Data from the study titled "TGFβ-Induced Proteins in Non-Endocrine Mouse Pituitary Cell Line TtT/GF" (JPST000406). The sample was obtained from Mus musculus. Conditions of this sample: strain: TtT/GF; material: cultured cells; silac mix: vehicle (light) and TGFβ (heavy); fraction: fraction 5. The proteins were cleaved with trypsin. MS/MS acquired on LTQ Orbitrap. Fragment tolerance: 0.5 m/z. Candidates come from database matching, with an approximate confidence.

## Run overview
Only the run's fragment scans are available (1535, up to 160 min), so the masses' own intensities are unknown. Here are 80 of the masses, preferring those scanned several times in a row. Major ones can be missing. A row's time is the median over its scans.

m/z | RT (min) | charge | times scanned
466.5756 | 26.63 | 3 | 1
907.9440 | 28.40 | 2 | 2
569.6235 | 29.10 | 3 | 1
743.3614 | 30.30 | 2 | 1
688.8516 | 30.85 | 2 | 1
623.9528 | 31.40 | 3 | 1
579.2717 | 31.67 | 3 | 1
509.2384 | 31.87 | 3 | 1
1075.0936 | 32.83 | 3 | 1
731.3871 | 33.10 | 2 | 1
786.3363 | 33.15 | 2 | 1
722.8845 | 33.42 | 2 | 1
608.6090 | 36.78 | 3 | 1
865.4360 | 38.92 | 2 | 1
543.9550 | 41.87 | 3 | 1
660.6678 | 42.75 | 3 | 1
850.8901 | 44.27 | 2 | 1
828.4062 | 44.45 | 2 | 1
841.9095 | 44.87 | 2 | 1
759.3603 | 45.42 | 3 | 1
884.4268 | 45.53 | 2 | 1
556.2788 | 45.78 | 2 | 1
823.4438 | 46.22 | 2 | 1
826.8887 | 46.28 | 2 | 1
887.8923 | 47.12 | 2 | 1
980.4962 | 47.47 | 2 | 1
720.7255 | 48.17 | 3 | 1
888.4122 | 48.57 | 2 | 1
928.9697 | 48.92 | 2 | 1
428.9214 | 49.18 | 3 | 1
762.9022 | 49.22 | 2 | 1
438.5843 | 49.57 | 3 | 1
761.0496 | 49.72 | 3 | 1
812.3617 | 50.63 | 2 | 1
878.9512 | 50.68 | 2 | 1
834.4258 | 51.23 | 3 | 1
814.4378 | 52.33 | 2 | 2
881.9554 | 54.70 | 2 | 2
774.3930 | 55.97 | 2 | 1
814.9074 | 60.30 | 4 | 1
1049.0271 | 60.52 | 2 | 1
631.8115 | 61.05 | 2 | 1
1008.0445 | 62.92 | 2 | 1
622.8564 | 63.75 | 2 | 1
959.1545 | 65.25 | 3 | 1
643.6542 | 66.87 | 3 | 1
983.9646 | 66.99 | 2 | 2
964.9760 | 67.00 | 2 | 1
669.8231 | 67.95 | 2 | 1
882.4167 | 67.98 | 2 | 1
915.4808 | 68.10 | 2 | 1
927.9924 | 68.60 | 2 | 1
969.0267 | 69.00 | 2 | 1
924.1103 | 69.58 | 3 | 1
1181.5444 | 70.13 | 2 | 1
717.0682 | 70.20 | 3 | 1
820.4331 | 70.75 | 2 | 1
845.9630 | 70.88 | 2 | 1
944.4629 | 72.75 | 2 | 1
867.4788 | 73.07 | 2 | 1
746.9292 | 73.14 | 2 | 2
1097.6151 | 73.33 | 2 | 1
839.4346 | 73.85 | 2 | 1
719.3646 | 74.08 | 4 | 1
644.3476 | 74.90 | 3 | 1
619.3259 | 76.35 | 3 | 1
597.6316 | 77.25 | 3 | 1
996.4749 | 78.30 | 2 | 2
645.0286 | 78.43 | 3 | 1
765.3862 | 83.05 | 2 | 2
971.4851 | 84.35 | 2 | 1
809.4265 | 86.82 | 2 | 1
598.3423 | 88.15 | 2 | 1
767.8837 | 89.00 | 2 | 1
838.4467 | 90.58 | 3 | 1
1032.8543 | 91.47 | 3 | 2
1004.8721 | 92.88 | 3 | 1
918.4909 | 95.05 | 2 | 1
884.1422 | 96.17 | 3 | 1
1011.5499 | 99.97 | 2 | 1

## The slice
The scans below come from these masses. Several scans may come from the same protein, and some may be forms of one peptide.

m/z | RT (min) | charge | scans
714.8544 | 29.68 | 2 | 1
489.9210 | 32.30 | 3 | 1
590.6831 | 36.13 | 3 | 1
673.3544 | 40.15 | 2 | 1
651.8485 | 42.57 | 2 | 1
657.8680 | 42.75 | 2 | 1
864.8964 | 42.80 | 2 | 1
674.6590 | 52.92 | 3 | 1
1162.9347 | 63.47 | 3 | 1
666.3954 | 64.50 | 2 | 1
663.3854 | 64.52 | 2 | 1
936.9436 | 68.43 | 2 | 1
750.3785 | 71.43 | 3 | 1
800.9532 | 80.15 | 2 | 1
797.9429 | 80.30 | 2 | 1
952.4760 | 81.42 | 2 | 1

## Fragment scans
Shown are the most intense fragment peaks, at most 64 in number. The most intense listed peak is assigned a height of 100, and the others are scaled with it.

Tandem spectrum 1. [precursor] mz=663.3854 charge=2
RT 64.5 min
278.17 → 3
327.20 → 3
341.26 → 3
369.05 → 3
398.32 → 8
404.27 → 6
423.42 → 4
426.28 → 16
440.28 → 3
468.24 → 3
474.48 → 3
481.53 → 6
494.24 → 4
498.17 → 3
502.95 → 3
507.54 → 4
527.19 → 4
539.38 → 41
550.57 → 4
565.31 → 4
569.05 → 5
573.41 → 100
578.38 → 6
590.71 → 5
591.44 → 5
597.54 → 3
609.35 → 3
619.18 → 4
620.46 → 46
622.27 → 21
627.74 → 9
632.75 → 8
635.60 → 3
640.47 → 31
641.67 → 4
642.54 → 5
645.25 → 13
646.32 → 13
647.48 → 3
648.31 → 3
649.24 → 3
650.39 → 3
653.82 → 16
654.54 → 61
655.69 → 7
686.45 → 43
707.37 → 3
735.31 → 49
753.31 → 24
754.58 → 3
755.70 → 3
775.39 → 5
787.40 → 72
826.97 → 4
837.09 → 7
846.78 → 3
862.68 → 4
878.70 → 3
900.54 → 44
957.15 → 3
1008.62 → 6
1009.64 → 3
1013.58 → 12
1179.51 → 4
Putative peptide: AVAALLTIPEAEK (99%)
Assigned peaks: a5 = 398.32, b5 = 426.28, b6 = 539.38, y5 = 573.41, y11^2+ = 578.38, b7-H2O = 622.27, y12^2+ = 627.74, b7 = 640.47, precursor-H2O^2+ = 654.54, y6 = 686.45, b8 = 753.31, y7 = 787.40, y8 = 900.54, y9 = 1013.58

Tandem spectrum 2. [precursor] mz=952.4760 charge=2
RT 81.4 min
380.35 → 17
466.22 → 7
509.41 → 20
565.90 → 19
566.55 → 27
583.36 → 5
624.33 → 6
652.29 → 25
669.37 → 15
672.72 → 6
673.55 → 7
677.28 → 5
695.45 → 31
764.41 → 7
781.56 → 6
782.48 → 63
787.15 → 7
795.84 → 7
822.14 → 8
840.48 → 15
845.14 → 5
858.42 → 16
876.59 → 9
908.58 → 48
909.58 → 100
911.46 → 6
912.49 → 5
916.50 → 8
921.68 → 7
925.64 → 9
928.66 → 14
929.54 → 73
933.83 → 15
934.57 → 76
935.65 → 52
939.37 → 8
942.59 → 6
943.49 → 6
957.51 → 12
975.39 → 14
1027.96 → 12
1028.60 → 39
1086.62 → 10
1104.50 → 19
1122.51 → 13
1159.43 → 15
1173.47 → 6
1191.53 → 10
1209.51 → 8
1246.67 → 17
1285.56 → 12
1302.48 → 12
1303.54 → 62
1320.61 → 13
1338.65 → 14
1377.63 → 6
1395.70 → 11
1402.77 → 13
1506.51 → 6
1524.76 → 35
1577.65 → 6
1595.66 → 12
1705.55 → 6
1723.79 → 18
Putative peptide: TLVSTVGSMVFSEGEAQR(+6) (99%)
Assigned peaks: y3 = 380.35, y4 = 509.41, y5 = 566.55, b6-H2O = 583.36, y12^2+ = 652.29, y6-H2O = 677.28, y6 = 695.45, y7-H2O = 764.41, y7 = 782.48, y15-H2O^2+ = 787.15, y15^2+ = 795.84, b9-H2O = 858.42, b9 = 876.59, y8-H2O = 911.46, y8 = 929.54, b10-H2O = 957.51, b10 = 975.39, y9 = 1028.60, b11 = 1122.51, y10 = 1159.43, b12 = 1209.51, y11 = 1246.67, y12 = 1303.54, b13-H2O = 1320.61, b13 = 1338.65, b14-H2O = 1377.63, b14 = 1395.70, y13 = 1402.77, b15 = 1524.76, b16-H2O = 1577.65, b16 = 1595.66, b17 = 1723.79

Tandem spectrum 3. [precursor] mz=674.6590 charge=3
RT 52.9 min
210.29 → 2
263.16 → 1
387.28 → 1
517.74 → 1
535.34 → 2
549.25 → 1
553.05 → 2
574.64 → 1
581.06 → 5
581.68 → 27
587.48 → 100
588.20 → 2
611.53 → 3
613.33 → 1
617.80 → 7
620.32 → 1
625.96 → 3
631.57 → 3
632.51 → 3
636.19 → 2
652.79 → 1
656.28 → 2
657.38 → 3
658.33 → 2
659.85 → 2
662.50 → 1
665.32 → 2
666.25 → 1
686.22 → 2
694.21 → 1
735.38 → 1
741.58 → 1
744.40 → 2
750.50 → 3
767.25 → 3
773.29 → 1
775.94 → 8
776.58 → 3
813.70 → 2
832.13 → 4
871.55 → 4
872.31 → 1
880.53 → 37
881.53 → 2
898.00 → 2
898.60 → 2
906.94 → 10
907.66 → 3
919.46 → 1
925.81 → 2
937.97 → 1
Putative peptide: FDPYEHEALFHTPVEGK(+6) (99%)
Assigned peaks: y5 = 535.34, y10^2+ = 553.05, y15-H2O^3+ or y15-NH3^3+ = 581.68, y15^3+ = 587.48, y6 = 636.19, y13^2+ = 750.50, y14^2+ = 832.13, y15-H2O^2+ = 871.55, y15^2+ = 880.53, b15^2+ = 906.94

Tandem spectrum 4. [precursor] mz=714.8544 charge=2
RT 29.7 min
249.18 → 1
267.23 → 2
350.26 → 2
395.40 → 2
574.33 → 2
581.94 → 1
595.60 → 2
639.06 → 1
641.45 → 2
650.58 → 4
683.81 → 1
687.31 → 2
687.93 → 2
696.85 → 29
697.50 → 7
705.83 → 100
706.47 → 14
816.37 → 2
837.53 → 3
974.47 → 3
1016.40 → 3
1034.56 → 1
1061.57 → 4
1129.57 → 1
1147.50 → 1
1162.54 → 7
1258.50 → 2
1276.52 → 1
Putative peptide: EHTSHLEAELEK(+6) (99%)
Assigned peaks: b2-H2O = 249.18, y3 = 395.40, b5-H2O = 574.33, y5 = 595.60, y11^2+ = 650.58, precursor-H2O^2+ = 705.83, b7-H2O = 816.37, y7 = 837.53, y8 = 974.47, b9-H2O = 1016.40, b9 = 1034.56, y9 = 1061.57, b10-H2O = 1129.57, b10 = 1147.50, y10 = 1162.54, b11-H2O = 1258.50

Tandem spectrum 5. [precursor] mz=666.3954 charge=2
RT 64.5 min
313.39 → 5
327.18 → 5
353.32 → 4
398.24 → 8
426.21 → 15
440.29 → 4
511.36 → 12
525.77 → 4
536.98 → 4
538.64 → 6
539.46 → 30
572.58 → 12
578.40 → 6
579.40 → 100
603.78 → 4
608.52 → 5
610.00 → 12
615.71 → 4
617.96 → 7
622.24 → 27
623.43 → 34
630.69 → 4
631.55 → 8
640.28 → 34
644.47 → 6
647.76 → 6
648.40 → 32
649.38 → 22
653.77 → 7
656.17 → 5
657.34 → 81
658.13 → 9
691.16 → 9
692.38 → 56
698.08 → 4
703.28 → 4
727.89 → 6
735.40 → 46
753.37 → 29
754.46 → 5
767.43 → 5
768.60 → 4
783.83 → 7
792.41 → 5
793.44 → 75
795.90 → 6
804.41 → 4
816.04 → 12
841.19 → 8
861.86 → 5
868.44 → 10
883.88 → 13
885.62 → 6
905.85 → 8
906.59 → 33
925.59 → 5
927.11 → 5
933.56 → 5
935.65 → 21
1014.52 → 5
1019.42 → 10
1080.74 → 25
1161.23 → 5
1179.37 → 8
Compared with scan 1, this peptide measures about 6.02 Da heavier. Shared peaks include that scan's b5, b6, b7 and b8. Shifted by that mass: that scan's y5 to 579.40, y6 to 692.38, y7 to 793.44, y8 to 906.59, y9 to 1019.42.
Putative peptide: AVAALLTIPEAEK(+6) (99%)
Assigned peaks: y3 = 353.32, a5 = 398.24, b5 = 426.21, a6 = 511.36, b6 = 539.46, y11-H2O^2+ = 572.58, y5 = 579.40, b7-H2O or y12-H2O^2+ = 622.24, b7 = 640.28, precursor-H2O^2+ = 657.34, y6 = 692.38, b8-H2O = 735.40, b8 = 753.37, b8 iso1 = 754.46, y7 = 793.44, y8 = 906.59, y9 = 1019.42

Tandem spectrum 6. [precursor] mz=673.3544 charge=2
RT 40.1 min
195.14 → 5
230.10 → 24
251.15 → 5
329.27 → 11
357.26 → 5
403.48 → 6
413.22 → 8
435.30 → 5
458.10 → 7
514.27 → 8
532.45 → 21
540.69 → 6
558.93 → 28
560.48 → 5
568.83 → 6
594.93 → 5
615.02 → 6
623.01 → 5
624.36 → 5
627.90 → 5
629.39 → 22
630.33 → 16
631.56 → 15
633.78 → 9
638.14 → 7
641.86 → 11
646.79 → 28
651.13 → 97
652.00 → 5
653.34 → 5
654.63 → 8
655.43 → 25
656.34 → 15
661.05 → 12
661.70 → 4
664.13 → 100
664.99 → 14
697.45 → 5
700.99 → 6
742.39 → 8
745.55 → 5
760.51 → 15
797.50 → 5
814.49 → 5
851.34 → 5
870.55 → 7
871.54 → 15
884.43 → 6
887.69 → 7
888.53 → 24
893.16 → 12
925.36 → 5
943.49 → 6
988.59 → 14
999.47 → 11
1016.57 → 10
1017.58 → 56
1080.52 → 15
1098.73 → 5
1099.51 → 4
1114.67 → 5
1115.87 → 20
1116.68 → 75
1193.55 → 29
Putative peptide: TQVEQEVEHLK(+6) (99%)
Assigned peaks: b2 = 230.10, b3 = 329.27, y4-H2O = 514.27, y4 = 532.45, y9^2+ = 558.93, y10^2+ = 623.01, precursor-H2O^2+ = 664.13, b6-H2O = 697.45, y6-H2O = 742.39, y6 = 760.51, b7-NH3 = 797.50, b7 = 814.49, y7-H2O = 870.55, y7-NH3 = 871.54, y7 = 888.53, b8 = 943.49, y8-H2O = 999.47, y8 = 1017.58, b9 = 1080.52, y9-H2O = 1098.73, y9 = 1116.68, b10 = 1193.55

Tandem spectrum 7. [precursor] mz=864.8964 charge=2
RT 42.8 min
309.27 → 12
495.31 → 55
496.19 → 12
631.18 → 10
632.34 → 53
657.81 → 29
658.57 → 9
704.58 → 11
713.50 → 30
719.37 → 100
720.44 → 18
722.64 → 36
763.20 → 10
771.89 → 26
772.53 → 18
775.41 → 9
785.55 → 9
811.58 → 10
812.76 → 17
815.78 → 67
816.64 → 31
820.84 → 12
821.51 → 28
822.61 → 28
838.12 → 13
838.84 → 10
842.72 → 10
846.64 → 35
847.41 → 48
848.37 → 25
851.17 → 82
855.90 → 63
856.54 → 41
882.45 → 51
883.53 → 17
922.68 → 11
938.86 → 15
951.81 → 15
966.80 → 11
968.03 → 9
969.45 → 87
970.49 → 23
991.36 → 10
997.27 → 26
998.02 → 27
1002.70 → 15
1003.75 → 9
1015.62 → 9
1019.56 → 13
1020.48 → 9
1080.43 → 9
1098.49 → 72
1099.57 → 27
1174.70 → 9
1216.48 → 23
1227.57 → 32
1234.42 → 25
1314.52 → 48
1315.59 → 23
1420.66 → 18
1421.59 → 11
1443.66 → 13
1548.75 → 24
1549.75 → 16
Putative peptide: VSVESEESYSHWQR(+6) (99%)
Assigned peaks: y2 = 309.27, y3 = 495.31, y3 iso1 = 496.19, b6 = 631.18, y4 = 632.34, y10^2+ = 657.81, y5 = 719.37, y5 iso1 = 720.44, y11^2+ = 722.64, y12^2+ = 771.89, y13^2+ = 815.78, b8 = 847.41, b8 iso1 = 848.37, precursor-H2O^2+ = 855.90, y6 = 882.45, y6 iso1 = 883.53, y7 = 969.45, y7 iso1 = 970.49, y8 = 1098.49, y8 iso1 = 1099.57, b11-H2O = 1216.48, y9 = 1227.57, b11 = 1234.42, y10 = 1314.52, y10 iso1 = 1315.59, b12 = 1420.66, b12 iso1 = 1421.59, y11 = 1443.66, b13 = 1548.75, b13 iso1 = 1549.75

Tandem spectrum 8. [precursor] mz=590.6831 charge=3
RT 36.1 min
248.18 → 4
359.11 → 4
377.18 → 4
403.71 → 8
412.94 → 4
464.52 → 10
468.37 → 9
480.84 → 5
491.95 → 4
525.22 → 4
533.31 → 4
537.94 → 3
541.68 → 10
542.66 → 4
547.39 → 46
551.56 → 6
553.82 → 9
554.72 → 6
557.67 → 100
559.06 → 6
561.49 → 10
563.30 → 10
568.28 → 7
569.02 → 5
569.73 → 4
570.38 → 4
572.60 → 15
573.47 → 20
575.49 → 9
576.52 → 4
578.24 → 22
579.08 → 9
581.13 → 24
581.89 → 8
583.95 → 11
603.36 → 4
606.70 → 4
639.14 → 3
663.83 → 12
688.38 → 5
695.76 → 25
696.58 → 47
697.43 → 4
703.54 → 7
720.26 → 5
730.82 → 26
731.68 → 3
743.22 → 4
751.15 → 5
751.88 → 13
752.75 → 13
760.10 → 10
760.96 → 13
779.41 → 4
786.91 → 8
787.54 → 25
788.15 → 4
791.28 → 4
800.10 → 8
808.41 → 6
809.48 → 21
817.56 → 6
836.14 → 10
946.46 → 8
Putative peptide: VPIK(+6)DEEEEK(+6)PVVIK(+6) (99%)
Assigned peaks: y7^2+ = 412.94, y4 = 464.52, y14^3+ = 557.67, y5 = 561.49, y10^2+ = 606.70, y11^2+ = 663.83, b6 = 688.38, y6 = 695.76, b12^2+ = 703.54, y13^2+ = 787.54, b14^2+ = 809.48, b7 = 817.56, y14^2+ = 836.14, b8 = 946.46

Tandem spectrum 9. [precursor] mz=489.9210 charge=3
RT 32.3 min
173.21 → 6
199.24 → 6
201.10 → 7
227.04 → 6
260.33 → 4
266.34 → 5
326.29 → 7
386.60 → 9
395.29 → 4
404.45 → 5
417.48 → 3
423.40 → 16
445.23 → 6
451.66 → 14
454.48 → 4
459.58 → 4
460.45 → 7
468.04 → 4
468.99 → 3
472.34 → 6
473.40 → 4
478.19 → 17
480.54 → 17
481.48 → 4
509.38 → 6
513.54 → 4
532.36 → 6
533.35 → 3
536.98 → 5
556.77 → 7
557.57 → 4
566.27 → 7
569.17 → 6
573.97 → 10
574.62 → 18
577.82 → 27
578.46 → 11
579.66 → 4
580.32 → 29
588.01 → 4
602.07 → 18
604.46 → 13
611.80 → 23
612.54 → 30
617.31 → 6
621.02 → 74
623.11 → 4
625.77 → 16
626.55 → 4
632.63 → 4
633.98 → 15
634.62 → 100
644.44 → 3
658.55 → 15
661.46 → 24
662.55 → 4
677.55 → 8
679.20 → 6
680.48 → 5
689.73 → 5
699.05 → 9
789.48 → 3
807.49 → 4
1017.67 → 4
Putative peptide: AEIHDLQEEHIK(+6) (99%)
Assigned peaks: a2 = 173.21, b2 = 201.10, y2 = 266.34, b7^2+ = 404.45, y10^3+ or a4 = 423.40, y7^2+ = 451.66, y8^2+ = 509.38, y4 = 532.36, b5 = 566.27, y9^2+ = 577.82, b10^2+ = 602.07, y10^2+ = 634.62, y5-NH3 = 644.44, b11^2+ = 658.55, y5 = 661.46, y5 iso1 = 662.55, y11^2+ = 699.05, b7 = 807.49, y8 = 1017.67

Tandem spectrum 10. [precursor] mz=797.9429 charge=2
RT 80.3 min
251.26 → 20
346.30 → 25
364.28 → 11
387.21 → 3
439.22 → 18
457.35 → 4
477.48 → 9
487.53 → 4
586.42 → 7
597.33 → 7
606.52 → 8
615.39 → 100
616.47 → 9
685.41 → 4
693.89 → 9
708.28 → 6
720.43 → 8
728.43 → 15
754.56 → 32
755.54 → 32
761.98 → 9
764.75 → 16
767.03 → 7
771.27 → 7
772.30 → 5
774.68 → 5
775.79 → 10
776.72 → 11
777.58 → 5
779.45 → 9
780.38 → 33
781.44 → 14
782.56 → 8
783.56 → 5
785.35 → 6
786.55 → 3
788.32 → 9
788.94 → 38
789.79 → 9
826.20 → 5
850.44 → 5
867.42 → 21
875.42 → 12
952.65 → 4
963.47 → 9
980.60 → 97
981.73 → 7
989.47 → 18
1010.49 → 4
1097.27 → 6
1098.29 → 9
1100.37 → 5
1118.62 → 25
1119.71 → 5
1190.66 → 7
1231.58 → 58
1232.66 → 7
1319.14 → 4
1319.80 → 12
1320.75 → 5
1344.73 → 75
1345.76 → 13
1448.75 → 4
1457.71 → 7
Putative peptide: HLIIENFIPLEEK (99%)
Assigned peaks: b2 = 251.26, b3-H2O = 346.30, b3 = 364.28, y3-H2O = 387.21, b4 = 477.48, y5-H2O = 597.33, b5 = 606.52, y5 = 615.39, b6 = 720.43, y6 = 728.43, precursor-H2O^2+ = 788.94, b7-NH3 = 850.44, b7 = 867.42, y7 = 875.42, a8 = 952.65, b8-NH3 = 963.47, b8 = 980.60, b8 iso1 = 981.73, y8 = 989.47, y9 = 1118.62, y9 iso1 = 1119.71, b10 = 1190.66, y10 = 1231.58, y10 iso1 = 1232.66, b11 = 1319.80, b11 iso1 = 1320.75, y11 = 1344.73, y11 iso1 = 1345.76, b12 = 1448.75, y12 = 1457.71

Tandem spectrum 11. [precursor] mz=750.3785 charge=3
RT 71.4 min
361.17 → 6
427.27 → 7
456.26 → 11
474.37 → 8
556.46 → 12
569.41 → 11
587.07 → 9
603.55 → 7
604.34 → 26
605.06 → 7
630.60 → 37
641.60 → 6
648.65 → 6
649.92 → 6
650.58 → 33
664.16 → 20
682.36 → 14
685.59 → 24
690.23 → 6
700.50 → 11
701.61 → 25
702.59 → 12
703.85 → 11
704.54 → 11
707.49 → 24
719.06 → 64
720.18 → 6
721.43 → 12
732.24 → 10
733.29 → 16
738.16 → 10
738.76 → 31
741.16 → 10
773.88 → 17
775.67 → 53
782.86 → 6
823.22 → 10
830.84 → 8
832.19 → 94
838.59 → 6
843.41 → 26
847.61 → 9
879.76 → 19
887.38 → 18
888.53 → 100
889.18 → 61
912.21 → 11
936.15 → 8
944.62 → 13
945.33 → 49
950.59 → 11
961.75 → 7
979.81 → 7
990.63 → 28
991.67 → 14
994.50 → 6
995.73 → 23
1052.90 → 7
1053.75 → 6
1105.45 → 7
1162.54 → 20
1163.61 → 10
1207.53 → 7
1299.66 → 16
Putative peptide: SGDTLLLLHHGDFSAEEVFR(+6) (99%)
Assigned peaks: b4 = 361.17, y3 = 427.27, b5-H2O = 456.26, b5 = 474.37, y4 = 556.46, b6-H2O = 569.41, b12^2+ or y16^3+ = 630.60, y11^2+ = 650.58, y17^3+ = 664.16, b7-H2O = 682.36, y5 = 685.59, b7 = 700.50, b13^2+ = 703.85, y12^2+ = 719.06, y13^2+ = 775.67, b15^2+ = 782.86, y14^2+ = 832.19, b16-H2O^2+ = 838.59, y7 = 843.41, b16^2+ = 847.61, y15^2+ = 888.53, b17^2+ = 912.21, y16-H2O^2+ = 936.15, y16^2+ = 945.33, b9 = 950.59, b18^2+ = 961.75, y8 = 990.63, y8 iso1 = 991.67, y17^2+ = 995.73, y18^2+ = 1052.90, y9 = 1105.45, y10 = 1162.54, y10 iso1 = 1163.61, y11 = 1299.66

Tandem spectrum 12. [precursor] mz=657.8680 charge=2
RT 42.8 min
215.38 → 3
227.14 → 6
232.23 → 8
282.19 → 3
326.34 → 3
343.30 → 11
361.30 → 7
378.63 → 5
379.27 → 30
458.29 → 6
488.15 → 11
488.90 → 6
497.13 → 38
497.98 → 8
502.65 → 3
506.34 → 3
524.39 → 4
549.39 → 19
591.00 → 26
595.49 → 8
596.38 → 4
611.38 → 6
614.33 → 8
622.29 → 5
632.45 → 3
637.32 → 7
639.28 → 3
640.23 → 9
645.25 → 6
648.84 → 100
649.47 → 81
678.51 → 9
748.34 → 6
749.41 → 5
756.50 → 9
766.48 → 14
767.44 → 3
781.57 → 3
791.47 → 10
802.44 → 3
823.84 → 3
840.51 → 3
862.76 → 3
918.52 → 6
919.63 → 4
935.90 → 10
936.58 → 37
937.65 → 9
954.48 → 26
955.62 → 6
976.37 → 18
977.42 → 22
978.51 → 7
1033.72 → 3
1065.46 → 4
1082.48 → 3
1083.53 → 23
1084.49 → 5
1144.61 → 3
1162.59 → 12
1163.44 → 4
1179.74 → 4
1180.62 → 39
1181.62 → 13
Putative peptide: K(+6)PEYLEGLPEK(+6) (99%)
Assigned peaks: b2 = 232.23, y2 = 282.19, b3-H2O = 343.30, y3 = 379.27, b4-H2O = 506.34, b4 = 524.39, y5 = 549.39, y10^2+ = 591.00, b5 = 637.32, precursor-H2O^2+ = 648.84, y6 = 678.51, b6-H2O = 748.34, b6 = 766.48, b6 iso1 = 767.44, y7 = 791.47, b8-H2O = 918.52, b8 = 936.58, b8 iso1 = 937.65, y8 = 954.48, y8 iso1 = 955.62, b9 = 1033.72, y9 = 1083.53, y9 iso1 = 1084.49, b10-H2O = 1144.61, b10 = 1162.59, b10 iso1 = 1163.44, y10 = 1180.62, y10 iso1 = 1181.62

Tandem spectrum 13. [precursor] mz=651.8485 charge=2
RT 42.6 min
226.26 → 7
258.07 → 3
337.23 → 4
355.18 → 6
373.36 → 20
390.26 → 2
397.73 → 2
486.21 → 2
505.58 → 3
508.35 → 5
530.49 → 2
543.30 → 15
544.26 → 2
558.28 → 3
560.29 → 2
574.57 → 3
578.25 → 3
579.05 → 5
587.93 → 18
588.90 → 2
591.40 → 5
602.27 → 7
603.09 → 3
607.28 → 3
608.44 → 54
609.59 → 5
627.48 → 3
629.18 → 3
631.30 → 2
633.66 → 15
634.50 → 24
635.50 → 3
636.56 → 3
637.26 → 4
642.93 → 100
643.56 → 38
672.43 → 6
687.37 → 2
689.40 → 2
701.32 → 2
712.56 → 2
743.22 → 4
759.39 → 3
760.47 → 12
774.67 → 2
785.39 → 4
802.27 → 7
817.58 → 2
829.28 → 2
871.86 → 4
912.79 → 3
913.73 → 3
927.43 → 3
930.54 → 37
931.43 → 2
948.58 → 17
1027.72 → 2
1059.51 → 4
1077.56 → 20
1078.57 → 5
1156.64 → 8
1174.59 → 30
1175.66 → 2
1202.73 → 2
Putative peptide: KPEYLEGLPEK (99%)
Assigned peaks: b2 = 226.26, b3-H2O = 337.23, y3 = 373.36, y4 = 486.21, y5 = 543.30, y5 iso1 = 544.26, y10^2+ = 587.93, b5 = 631.30, precursor-H2O^2+ = 642.93, y6 = 672.43, b6 = 760.47, y7 = 785.39, b7 = 817.58, b8 = 930.54, y8 = 948.58, y9-H2O = 1059.51, y9 = 1077.56, y9 iso1 = 1078.57, y10 = 1174.59, y10 iso1 = 1175.66

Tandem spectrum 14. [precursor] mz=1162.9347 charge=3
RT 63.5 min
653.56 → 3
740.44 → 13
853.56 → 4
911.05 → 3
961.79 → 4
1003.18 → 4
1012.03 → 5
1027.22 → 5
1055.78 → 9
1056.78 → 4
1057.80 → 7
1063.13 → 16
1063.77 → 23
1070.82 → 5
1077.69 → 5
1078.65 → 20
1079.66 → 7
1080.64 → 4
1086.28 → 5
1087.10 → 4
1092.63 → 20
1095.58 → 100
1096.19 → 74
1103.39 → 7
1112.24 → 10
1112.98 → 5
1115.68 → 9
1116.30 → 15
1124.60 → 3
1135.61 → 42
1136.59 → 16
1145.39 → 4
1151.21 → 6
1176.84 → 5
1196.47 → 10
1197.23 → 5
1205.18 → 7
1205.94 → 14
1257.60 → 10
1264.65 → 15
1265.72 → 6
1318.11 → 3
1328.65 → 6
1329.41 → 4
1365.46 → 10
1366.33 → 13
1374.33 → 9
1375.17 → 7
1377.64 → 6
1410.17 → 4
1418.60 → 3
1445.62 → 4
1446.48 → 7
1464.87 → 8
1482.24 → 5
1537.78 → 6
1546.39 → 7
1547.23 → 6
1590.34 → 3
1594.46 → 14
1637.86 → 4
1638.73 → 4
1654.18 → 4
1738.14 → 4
Putative peptide: VLSPAEC(cam)PQLR(+6)PPGAAVATTSLEGPQLSQESQR(+6) (99%)
Assigned peaks: y6 = 740.44, y7 = 853.56, b20^2+ = 1012.03, b21^2+ = 1055.78, y9 = 1078.65, y9 iso1 = 1079.66, y31^3+ = 1092.63, b10 = 1095.58, b22^2+ = 1112.24, y22^2+ = 1115.68, y10 = 1135.61, y10 iso1 = 1136.59, b23^2+ = 1176.84, y23^2+ or b24-H2O^2+ = 1196.47, b24^2+ = 1205.18, b11 = 1257.60, y11 = 1264.65, y11 iso1 = 1265.72, b27-H2O^2+ or y26^2+ = 1365.46, b27^2+ = 1374.33, y12 = 1377.64, y13 = 1464.87, y30^2+ = 1594.46, y31^2+ = 1637.86

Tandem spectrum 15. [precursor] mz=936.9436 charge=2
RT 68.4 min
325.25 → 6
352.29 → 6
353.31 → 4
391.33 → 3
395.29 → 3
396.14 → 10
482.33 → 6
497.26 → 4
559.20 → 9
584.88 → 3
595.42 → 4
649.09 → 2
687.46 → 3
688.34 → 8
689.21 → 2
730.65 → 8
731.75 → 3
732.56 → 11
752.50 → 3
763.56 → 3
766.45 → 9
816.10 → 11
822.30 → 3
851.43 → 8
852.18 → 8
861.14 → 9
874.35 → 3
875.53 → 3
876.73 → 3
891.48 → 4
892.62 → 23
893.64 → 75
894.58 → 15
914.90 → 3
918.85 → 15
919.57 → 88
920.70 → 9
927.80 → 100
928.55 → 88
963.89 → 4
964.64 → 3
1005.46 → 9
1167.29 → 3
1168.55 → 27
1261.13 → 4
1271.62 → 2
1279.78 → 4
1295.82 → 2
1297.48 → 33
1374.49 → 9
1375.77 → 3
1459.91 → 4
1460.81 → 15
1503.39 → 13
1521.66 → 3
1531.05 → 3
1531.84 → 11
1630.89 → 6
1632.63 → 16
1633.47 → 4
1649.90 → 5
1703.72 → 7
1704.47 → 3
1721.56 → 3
Putative peptide: QNVAYEYLC(cam)HLEEAK(+6) (99%)
Assigned peaks: b3-NH3 = 325.25, b4-H2O = 395.29, b4-NH3 = 396.14, y4 = 482.33, b5-NH3 = 559.20, y9^2+ = 584.88, y5 = 595.42, b6-H2O = 687.46, b6-NH3 = 688.34, b6-NH3 iso1 = 689.21, y6 = 732.56, y12^2+ = 766.45, y13^2+ = 816.10, b7-NH3 = 851.43, b14-H2O^2+ = 852.18, b14^2+ = 861.14, y7-NH3 = 875.53, y7 = 892.62, precursor-H2O^2+ = 927.80, y8 = 1005.46, y9 = 1168.55, y10-H2O = 1279.78, y10 = 1297.48, y11 = 1460.81, y12 = 1531.84, y13 = 1630.89, b13-NH3 = 1632.63, b13-NH3 iso1 = 1633.47, b13 = 1649.90, b14-NH3 = 1703.72

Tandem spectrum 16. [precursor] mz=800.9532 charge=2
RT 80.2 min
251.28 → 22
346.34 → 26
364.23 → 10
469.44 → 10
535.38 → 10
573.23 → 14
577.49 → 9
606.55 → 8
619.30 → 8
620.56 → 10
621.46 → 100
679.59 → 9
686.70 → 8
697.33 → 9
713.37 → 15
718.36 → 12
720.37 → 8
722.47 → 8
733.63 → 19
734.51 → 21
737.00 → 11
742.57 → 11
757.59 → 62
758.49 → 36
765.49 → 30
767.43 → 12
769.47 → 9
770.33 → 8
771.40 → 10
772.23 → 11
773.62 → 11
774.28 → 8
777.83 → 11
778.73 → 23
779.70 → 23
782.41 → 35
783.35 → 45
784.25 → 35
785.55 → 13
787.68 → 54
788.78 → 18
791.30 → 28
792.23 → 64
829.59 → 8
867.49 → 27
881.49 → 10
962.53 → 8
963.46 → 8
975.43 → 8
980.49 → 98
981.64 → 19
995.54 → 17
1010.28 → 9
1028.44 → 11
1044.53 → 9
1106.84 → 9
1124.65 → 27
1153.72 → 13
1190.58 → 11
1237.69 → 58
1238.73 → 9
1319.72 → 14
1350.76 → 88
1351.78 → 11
Compared with scan 10, the neutral mass is about 6.02 Da heavier. Recurring here: that scan's b2, b3, b6, b7, b8, b10 and b11. Shifted by that mass: that scan's y5 to 621.46, y6 to 734.51, y7 to 881.49, y8 to 995.54, y9 to 1124.65.
Putative peptide: HLIIENFIPLEEK(+6) (99%)
Assigned peaks: b2 = 251.28, b3-H2O = 346.34, b3 = 364.23, y10^2+ = 619.30, y5 = 621.46, b6 = 720.37, y6 = 734.51, precursor-H2O^2+ = 792.23, b7 = 867.49, y7 = 881.49, b8-H2O = 962.53, b8 = 980.49, b8 iso1 = 981.64, y8 = 995.54, y9 = 1124.65, b10 = 1190.58, y10 = 1237.69, y10 iso1 = 1238.73, b11 = 1319.72, y11 = 1350.76, y11 iso1 = 1351.78

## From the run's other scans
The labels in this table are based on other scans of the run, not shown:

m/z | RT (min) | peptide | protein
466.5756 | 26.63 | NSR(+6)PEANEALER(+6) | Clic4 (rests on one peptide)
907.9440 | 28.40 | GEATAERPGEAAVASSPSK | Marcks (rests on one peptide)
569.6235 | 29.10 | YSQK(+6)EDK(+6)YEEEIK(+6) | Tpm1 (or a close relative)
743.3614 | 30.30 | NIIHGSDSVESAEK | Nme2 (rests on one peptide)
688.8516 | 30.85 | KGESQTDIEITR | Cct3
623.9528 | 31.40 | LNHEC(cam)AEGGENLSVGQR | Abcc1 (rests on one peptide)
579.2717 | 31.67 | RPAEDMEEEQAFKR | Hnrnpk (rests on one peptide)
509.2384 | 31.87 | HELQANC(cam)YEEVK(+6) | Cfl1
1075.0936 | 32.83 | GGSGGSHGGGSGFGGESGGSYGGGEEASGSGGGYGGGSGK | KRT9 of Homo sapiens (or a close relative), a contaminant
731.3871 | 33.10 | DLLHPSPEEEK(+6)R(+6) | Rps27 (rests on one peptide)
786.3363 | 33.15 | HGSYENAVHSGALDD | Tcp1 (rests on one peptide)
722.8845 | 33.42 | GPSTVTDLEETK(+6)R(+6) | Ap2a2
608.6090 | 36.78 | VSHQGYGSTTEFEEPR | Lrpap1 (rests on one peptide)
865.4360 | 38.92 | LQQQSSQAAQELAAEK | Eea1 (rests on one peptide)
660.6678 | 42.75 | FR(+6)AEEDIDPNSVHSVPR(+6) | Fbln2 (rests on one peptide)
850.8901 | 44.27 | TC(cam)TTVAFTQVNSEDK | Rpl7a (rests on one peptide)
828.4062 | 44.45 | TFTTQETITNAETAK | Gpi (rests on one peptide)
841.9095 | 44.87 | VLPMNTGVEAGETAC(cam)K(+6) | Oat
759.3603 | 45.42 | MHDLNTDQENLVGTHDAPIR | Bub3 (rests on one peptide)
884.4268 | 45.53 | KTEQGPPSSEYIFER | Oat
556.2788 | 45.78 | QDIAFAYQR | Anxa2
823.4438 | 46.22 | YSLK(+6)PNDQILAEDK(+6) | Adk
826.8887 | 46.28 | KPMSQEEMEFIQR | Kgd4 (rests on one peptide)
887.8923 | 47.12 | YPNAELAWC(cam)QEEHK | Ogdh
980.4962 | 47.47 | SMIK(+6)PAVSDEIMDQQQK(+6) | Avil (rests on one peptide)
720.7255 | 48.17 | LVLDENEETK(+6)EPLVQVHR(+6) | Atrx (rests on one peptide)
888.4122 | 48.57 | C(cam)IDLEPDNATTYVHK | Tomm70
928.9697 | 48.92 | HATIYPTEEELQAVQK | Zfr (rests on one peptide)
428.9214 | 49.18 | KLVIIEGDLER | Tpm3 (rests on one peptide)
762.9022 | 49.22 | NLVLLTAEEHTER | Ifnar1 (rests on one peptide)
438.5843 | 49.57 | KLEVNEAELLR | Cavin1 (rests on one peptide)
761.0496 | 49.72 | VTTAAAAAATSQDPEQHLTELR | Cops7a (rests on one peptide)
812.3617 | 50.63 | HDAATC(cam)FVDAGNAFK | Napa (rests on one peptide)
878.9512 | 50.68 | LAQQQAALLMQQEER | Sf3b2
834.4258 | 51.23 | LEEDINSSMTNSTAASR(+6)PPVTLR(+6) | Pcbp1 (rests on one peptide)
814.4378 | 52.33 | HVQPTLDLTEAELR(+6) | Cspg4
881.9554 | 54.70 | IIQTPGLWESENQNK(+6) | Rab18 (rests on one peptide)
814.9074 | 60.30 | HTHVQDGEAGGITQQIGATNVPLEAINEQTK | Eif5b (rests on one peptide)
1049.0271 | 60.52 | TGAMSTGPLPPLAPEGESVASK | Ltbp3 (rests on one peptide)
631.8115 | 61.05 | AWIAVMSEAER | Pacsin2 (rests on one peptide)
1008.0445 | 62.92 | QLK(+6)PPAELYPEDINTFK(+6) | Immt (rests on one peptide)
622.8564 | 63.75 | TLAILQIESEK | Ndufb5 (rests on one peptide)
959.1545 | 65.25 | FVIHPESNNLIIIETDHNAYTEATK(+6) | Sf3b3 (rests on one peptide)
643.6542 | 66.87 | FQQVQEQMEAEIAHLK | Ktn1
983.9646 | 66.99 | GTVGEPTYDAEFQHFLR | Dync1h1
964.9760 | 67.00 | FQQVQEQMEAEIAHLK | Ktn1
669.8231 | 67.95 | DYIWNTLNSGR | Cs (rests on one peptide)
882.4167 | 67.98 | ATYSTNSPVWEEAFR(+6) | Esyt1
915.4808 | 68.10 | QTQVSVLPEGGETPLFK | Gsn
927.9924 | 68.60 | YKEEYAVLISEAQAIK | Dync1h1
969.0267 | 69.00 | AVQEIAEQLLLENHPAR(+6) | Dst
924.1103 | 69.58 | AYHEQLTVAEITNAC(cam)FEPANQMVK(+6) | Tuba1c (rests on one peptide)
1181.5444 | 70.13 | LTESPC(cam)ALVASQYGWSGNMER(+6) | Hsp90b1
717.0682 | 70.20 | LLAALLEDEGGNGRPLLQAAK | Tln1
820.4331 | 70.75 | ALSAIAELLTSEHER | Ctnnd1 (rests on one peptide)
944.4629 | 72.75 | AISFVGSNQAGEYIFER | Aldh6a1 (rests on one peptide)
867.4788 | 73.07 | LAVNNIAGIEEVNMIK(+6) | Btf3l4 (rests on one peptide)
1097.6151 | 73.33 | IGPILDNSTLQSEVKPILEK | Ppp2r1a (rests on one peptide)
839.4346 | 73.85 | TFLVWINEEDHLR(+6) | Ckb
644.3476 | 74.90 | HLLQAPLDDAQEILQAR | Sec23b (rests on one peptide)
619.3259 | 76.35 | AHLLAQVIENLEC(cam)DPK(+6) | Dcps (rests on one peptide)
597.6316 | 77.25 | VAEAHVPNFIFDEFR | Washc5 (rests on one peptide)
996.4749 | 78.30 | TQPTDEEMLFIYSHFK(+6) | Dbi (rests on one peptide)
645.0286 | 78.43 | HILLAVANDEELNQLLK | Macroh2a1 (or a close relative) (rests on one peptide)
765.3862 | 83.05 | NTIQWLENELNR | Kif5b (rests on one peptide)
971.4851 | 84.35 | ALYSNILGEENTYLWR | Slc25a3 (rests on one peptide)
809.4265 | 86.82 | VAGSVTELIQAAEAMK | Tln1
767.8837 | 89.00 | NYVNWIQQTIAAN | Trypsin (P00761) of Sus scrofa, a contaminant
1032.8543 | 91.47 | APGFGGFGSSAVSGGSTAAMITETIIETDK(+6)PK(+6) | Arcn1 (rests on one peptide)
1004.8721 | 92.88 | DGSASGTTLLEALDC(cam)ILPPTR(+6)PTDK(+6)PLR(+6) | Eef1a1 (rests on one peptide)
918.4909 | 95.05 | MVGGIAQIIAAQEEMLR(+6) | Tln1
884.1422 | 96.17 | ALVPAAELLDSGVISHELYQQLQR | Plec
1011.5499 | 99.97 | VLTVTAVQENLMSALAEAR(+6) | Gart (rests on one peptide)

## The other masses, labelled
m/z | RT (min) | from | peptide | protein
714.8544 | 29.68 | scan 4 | EHTSHLEAELEK(+6) | Rrbp1
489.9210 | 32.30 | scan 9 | AEIHDLQEEHIK(+6) | Kif3b
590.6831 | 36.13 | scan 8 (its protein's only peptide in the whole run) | VPIK(+6)DEEEEK(+6)PVVIK(+6) | Tpx2 (rests on one peptide)
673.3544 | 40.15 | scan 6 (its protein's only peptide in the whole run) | TQVEQEVEHLK(+6) | Optn (rests on one peptide)
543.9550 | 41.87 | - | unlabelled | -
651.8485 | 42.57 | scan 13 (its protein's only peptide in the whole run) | KPEYLEGLPEK | Gstm2 (rests on one peptide)
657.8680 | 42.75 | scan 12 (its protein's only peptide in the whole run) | K(+6)PEYLEGLPEK(+6) | Gstm2 (rests on one peptide)
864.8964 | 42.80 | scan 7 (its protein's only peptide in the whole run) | VSVESEESYSHWQR(+6) | Suox (rests on one peptide)
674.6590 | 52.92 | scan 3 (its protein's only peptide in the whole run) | FDPYEHEALFHTPVEGK(+6) | Grpel1 (rests on one peptide)
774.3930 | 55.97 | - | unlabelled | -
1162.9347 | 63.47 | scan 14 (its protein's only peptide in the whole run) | VLSPAEC(cam)PQLR(+6)PPGAAVATTSLEGPQLSQESQR(+6) | Kank2 (rests on one peptide)
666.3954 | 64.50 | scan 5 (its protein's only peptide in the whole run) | AVAALLTIPEAEK(+6) | Cand1 (rests on one peptide)
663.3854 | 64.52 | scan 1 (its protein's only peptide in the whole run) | AVAALLTIPEAEK | Cand1 (rests on one peptide)
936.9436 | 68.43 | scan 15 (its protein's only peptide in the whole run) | QNVAYEYLC(cam)HLEEAK(+6) | Iqgap1 (rests on one peptide)
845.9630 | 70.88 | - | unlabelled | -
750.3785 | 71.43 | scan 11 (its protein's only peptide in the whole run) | SGDTLLLLHHGDFSAEEVFR(+6) | Tmem43 (rests on one peptide)
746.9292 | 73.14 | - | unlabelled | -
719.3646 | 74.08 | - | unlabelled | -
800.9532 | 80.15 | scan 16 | HLIIENFIPLEEK(+6) | Kif3b
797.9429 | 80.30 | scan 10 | HLIIENFIPLEEK | Kif3b
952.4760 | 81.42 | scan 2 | TLVSTVGSMVFSEGEAQR(+6) | Rrbp1
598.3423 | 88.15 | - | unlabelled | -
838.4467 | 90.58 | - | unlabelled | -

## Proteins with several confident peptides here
- Scans 2 and 4: 2 peptides of Ribosome-binding protein 1 (Rrbp1, Q99PL5). These scans cover residues 855-872 and 1395-1406 of its 1605 residues.
- Scans 9, 10 and 16: 2 peptides of Kinesin-like protein KIF3B (Kif3b, Q61771). These scans cover residues 553-564 and 584-596 of its 747 residues.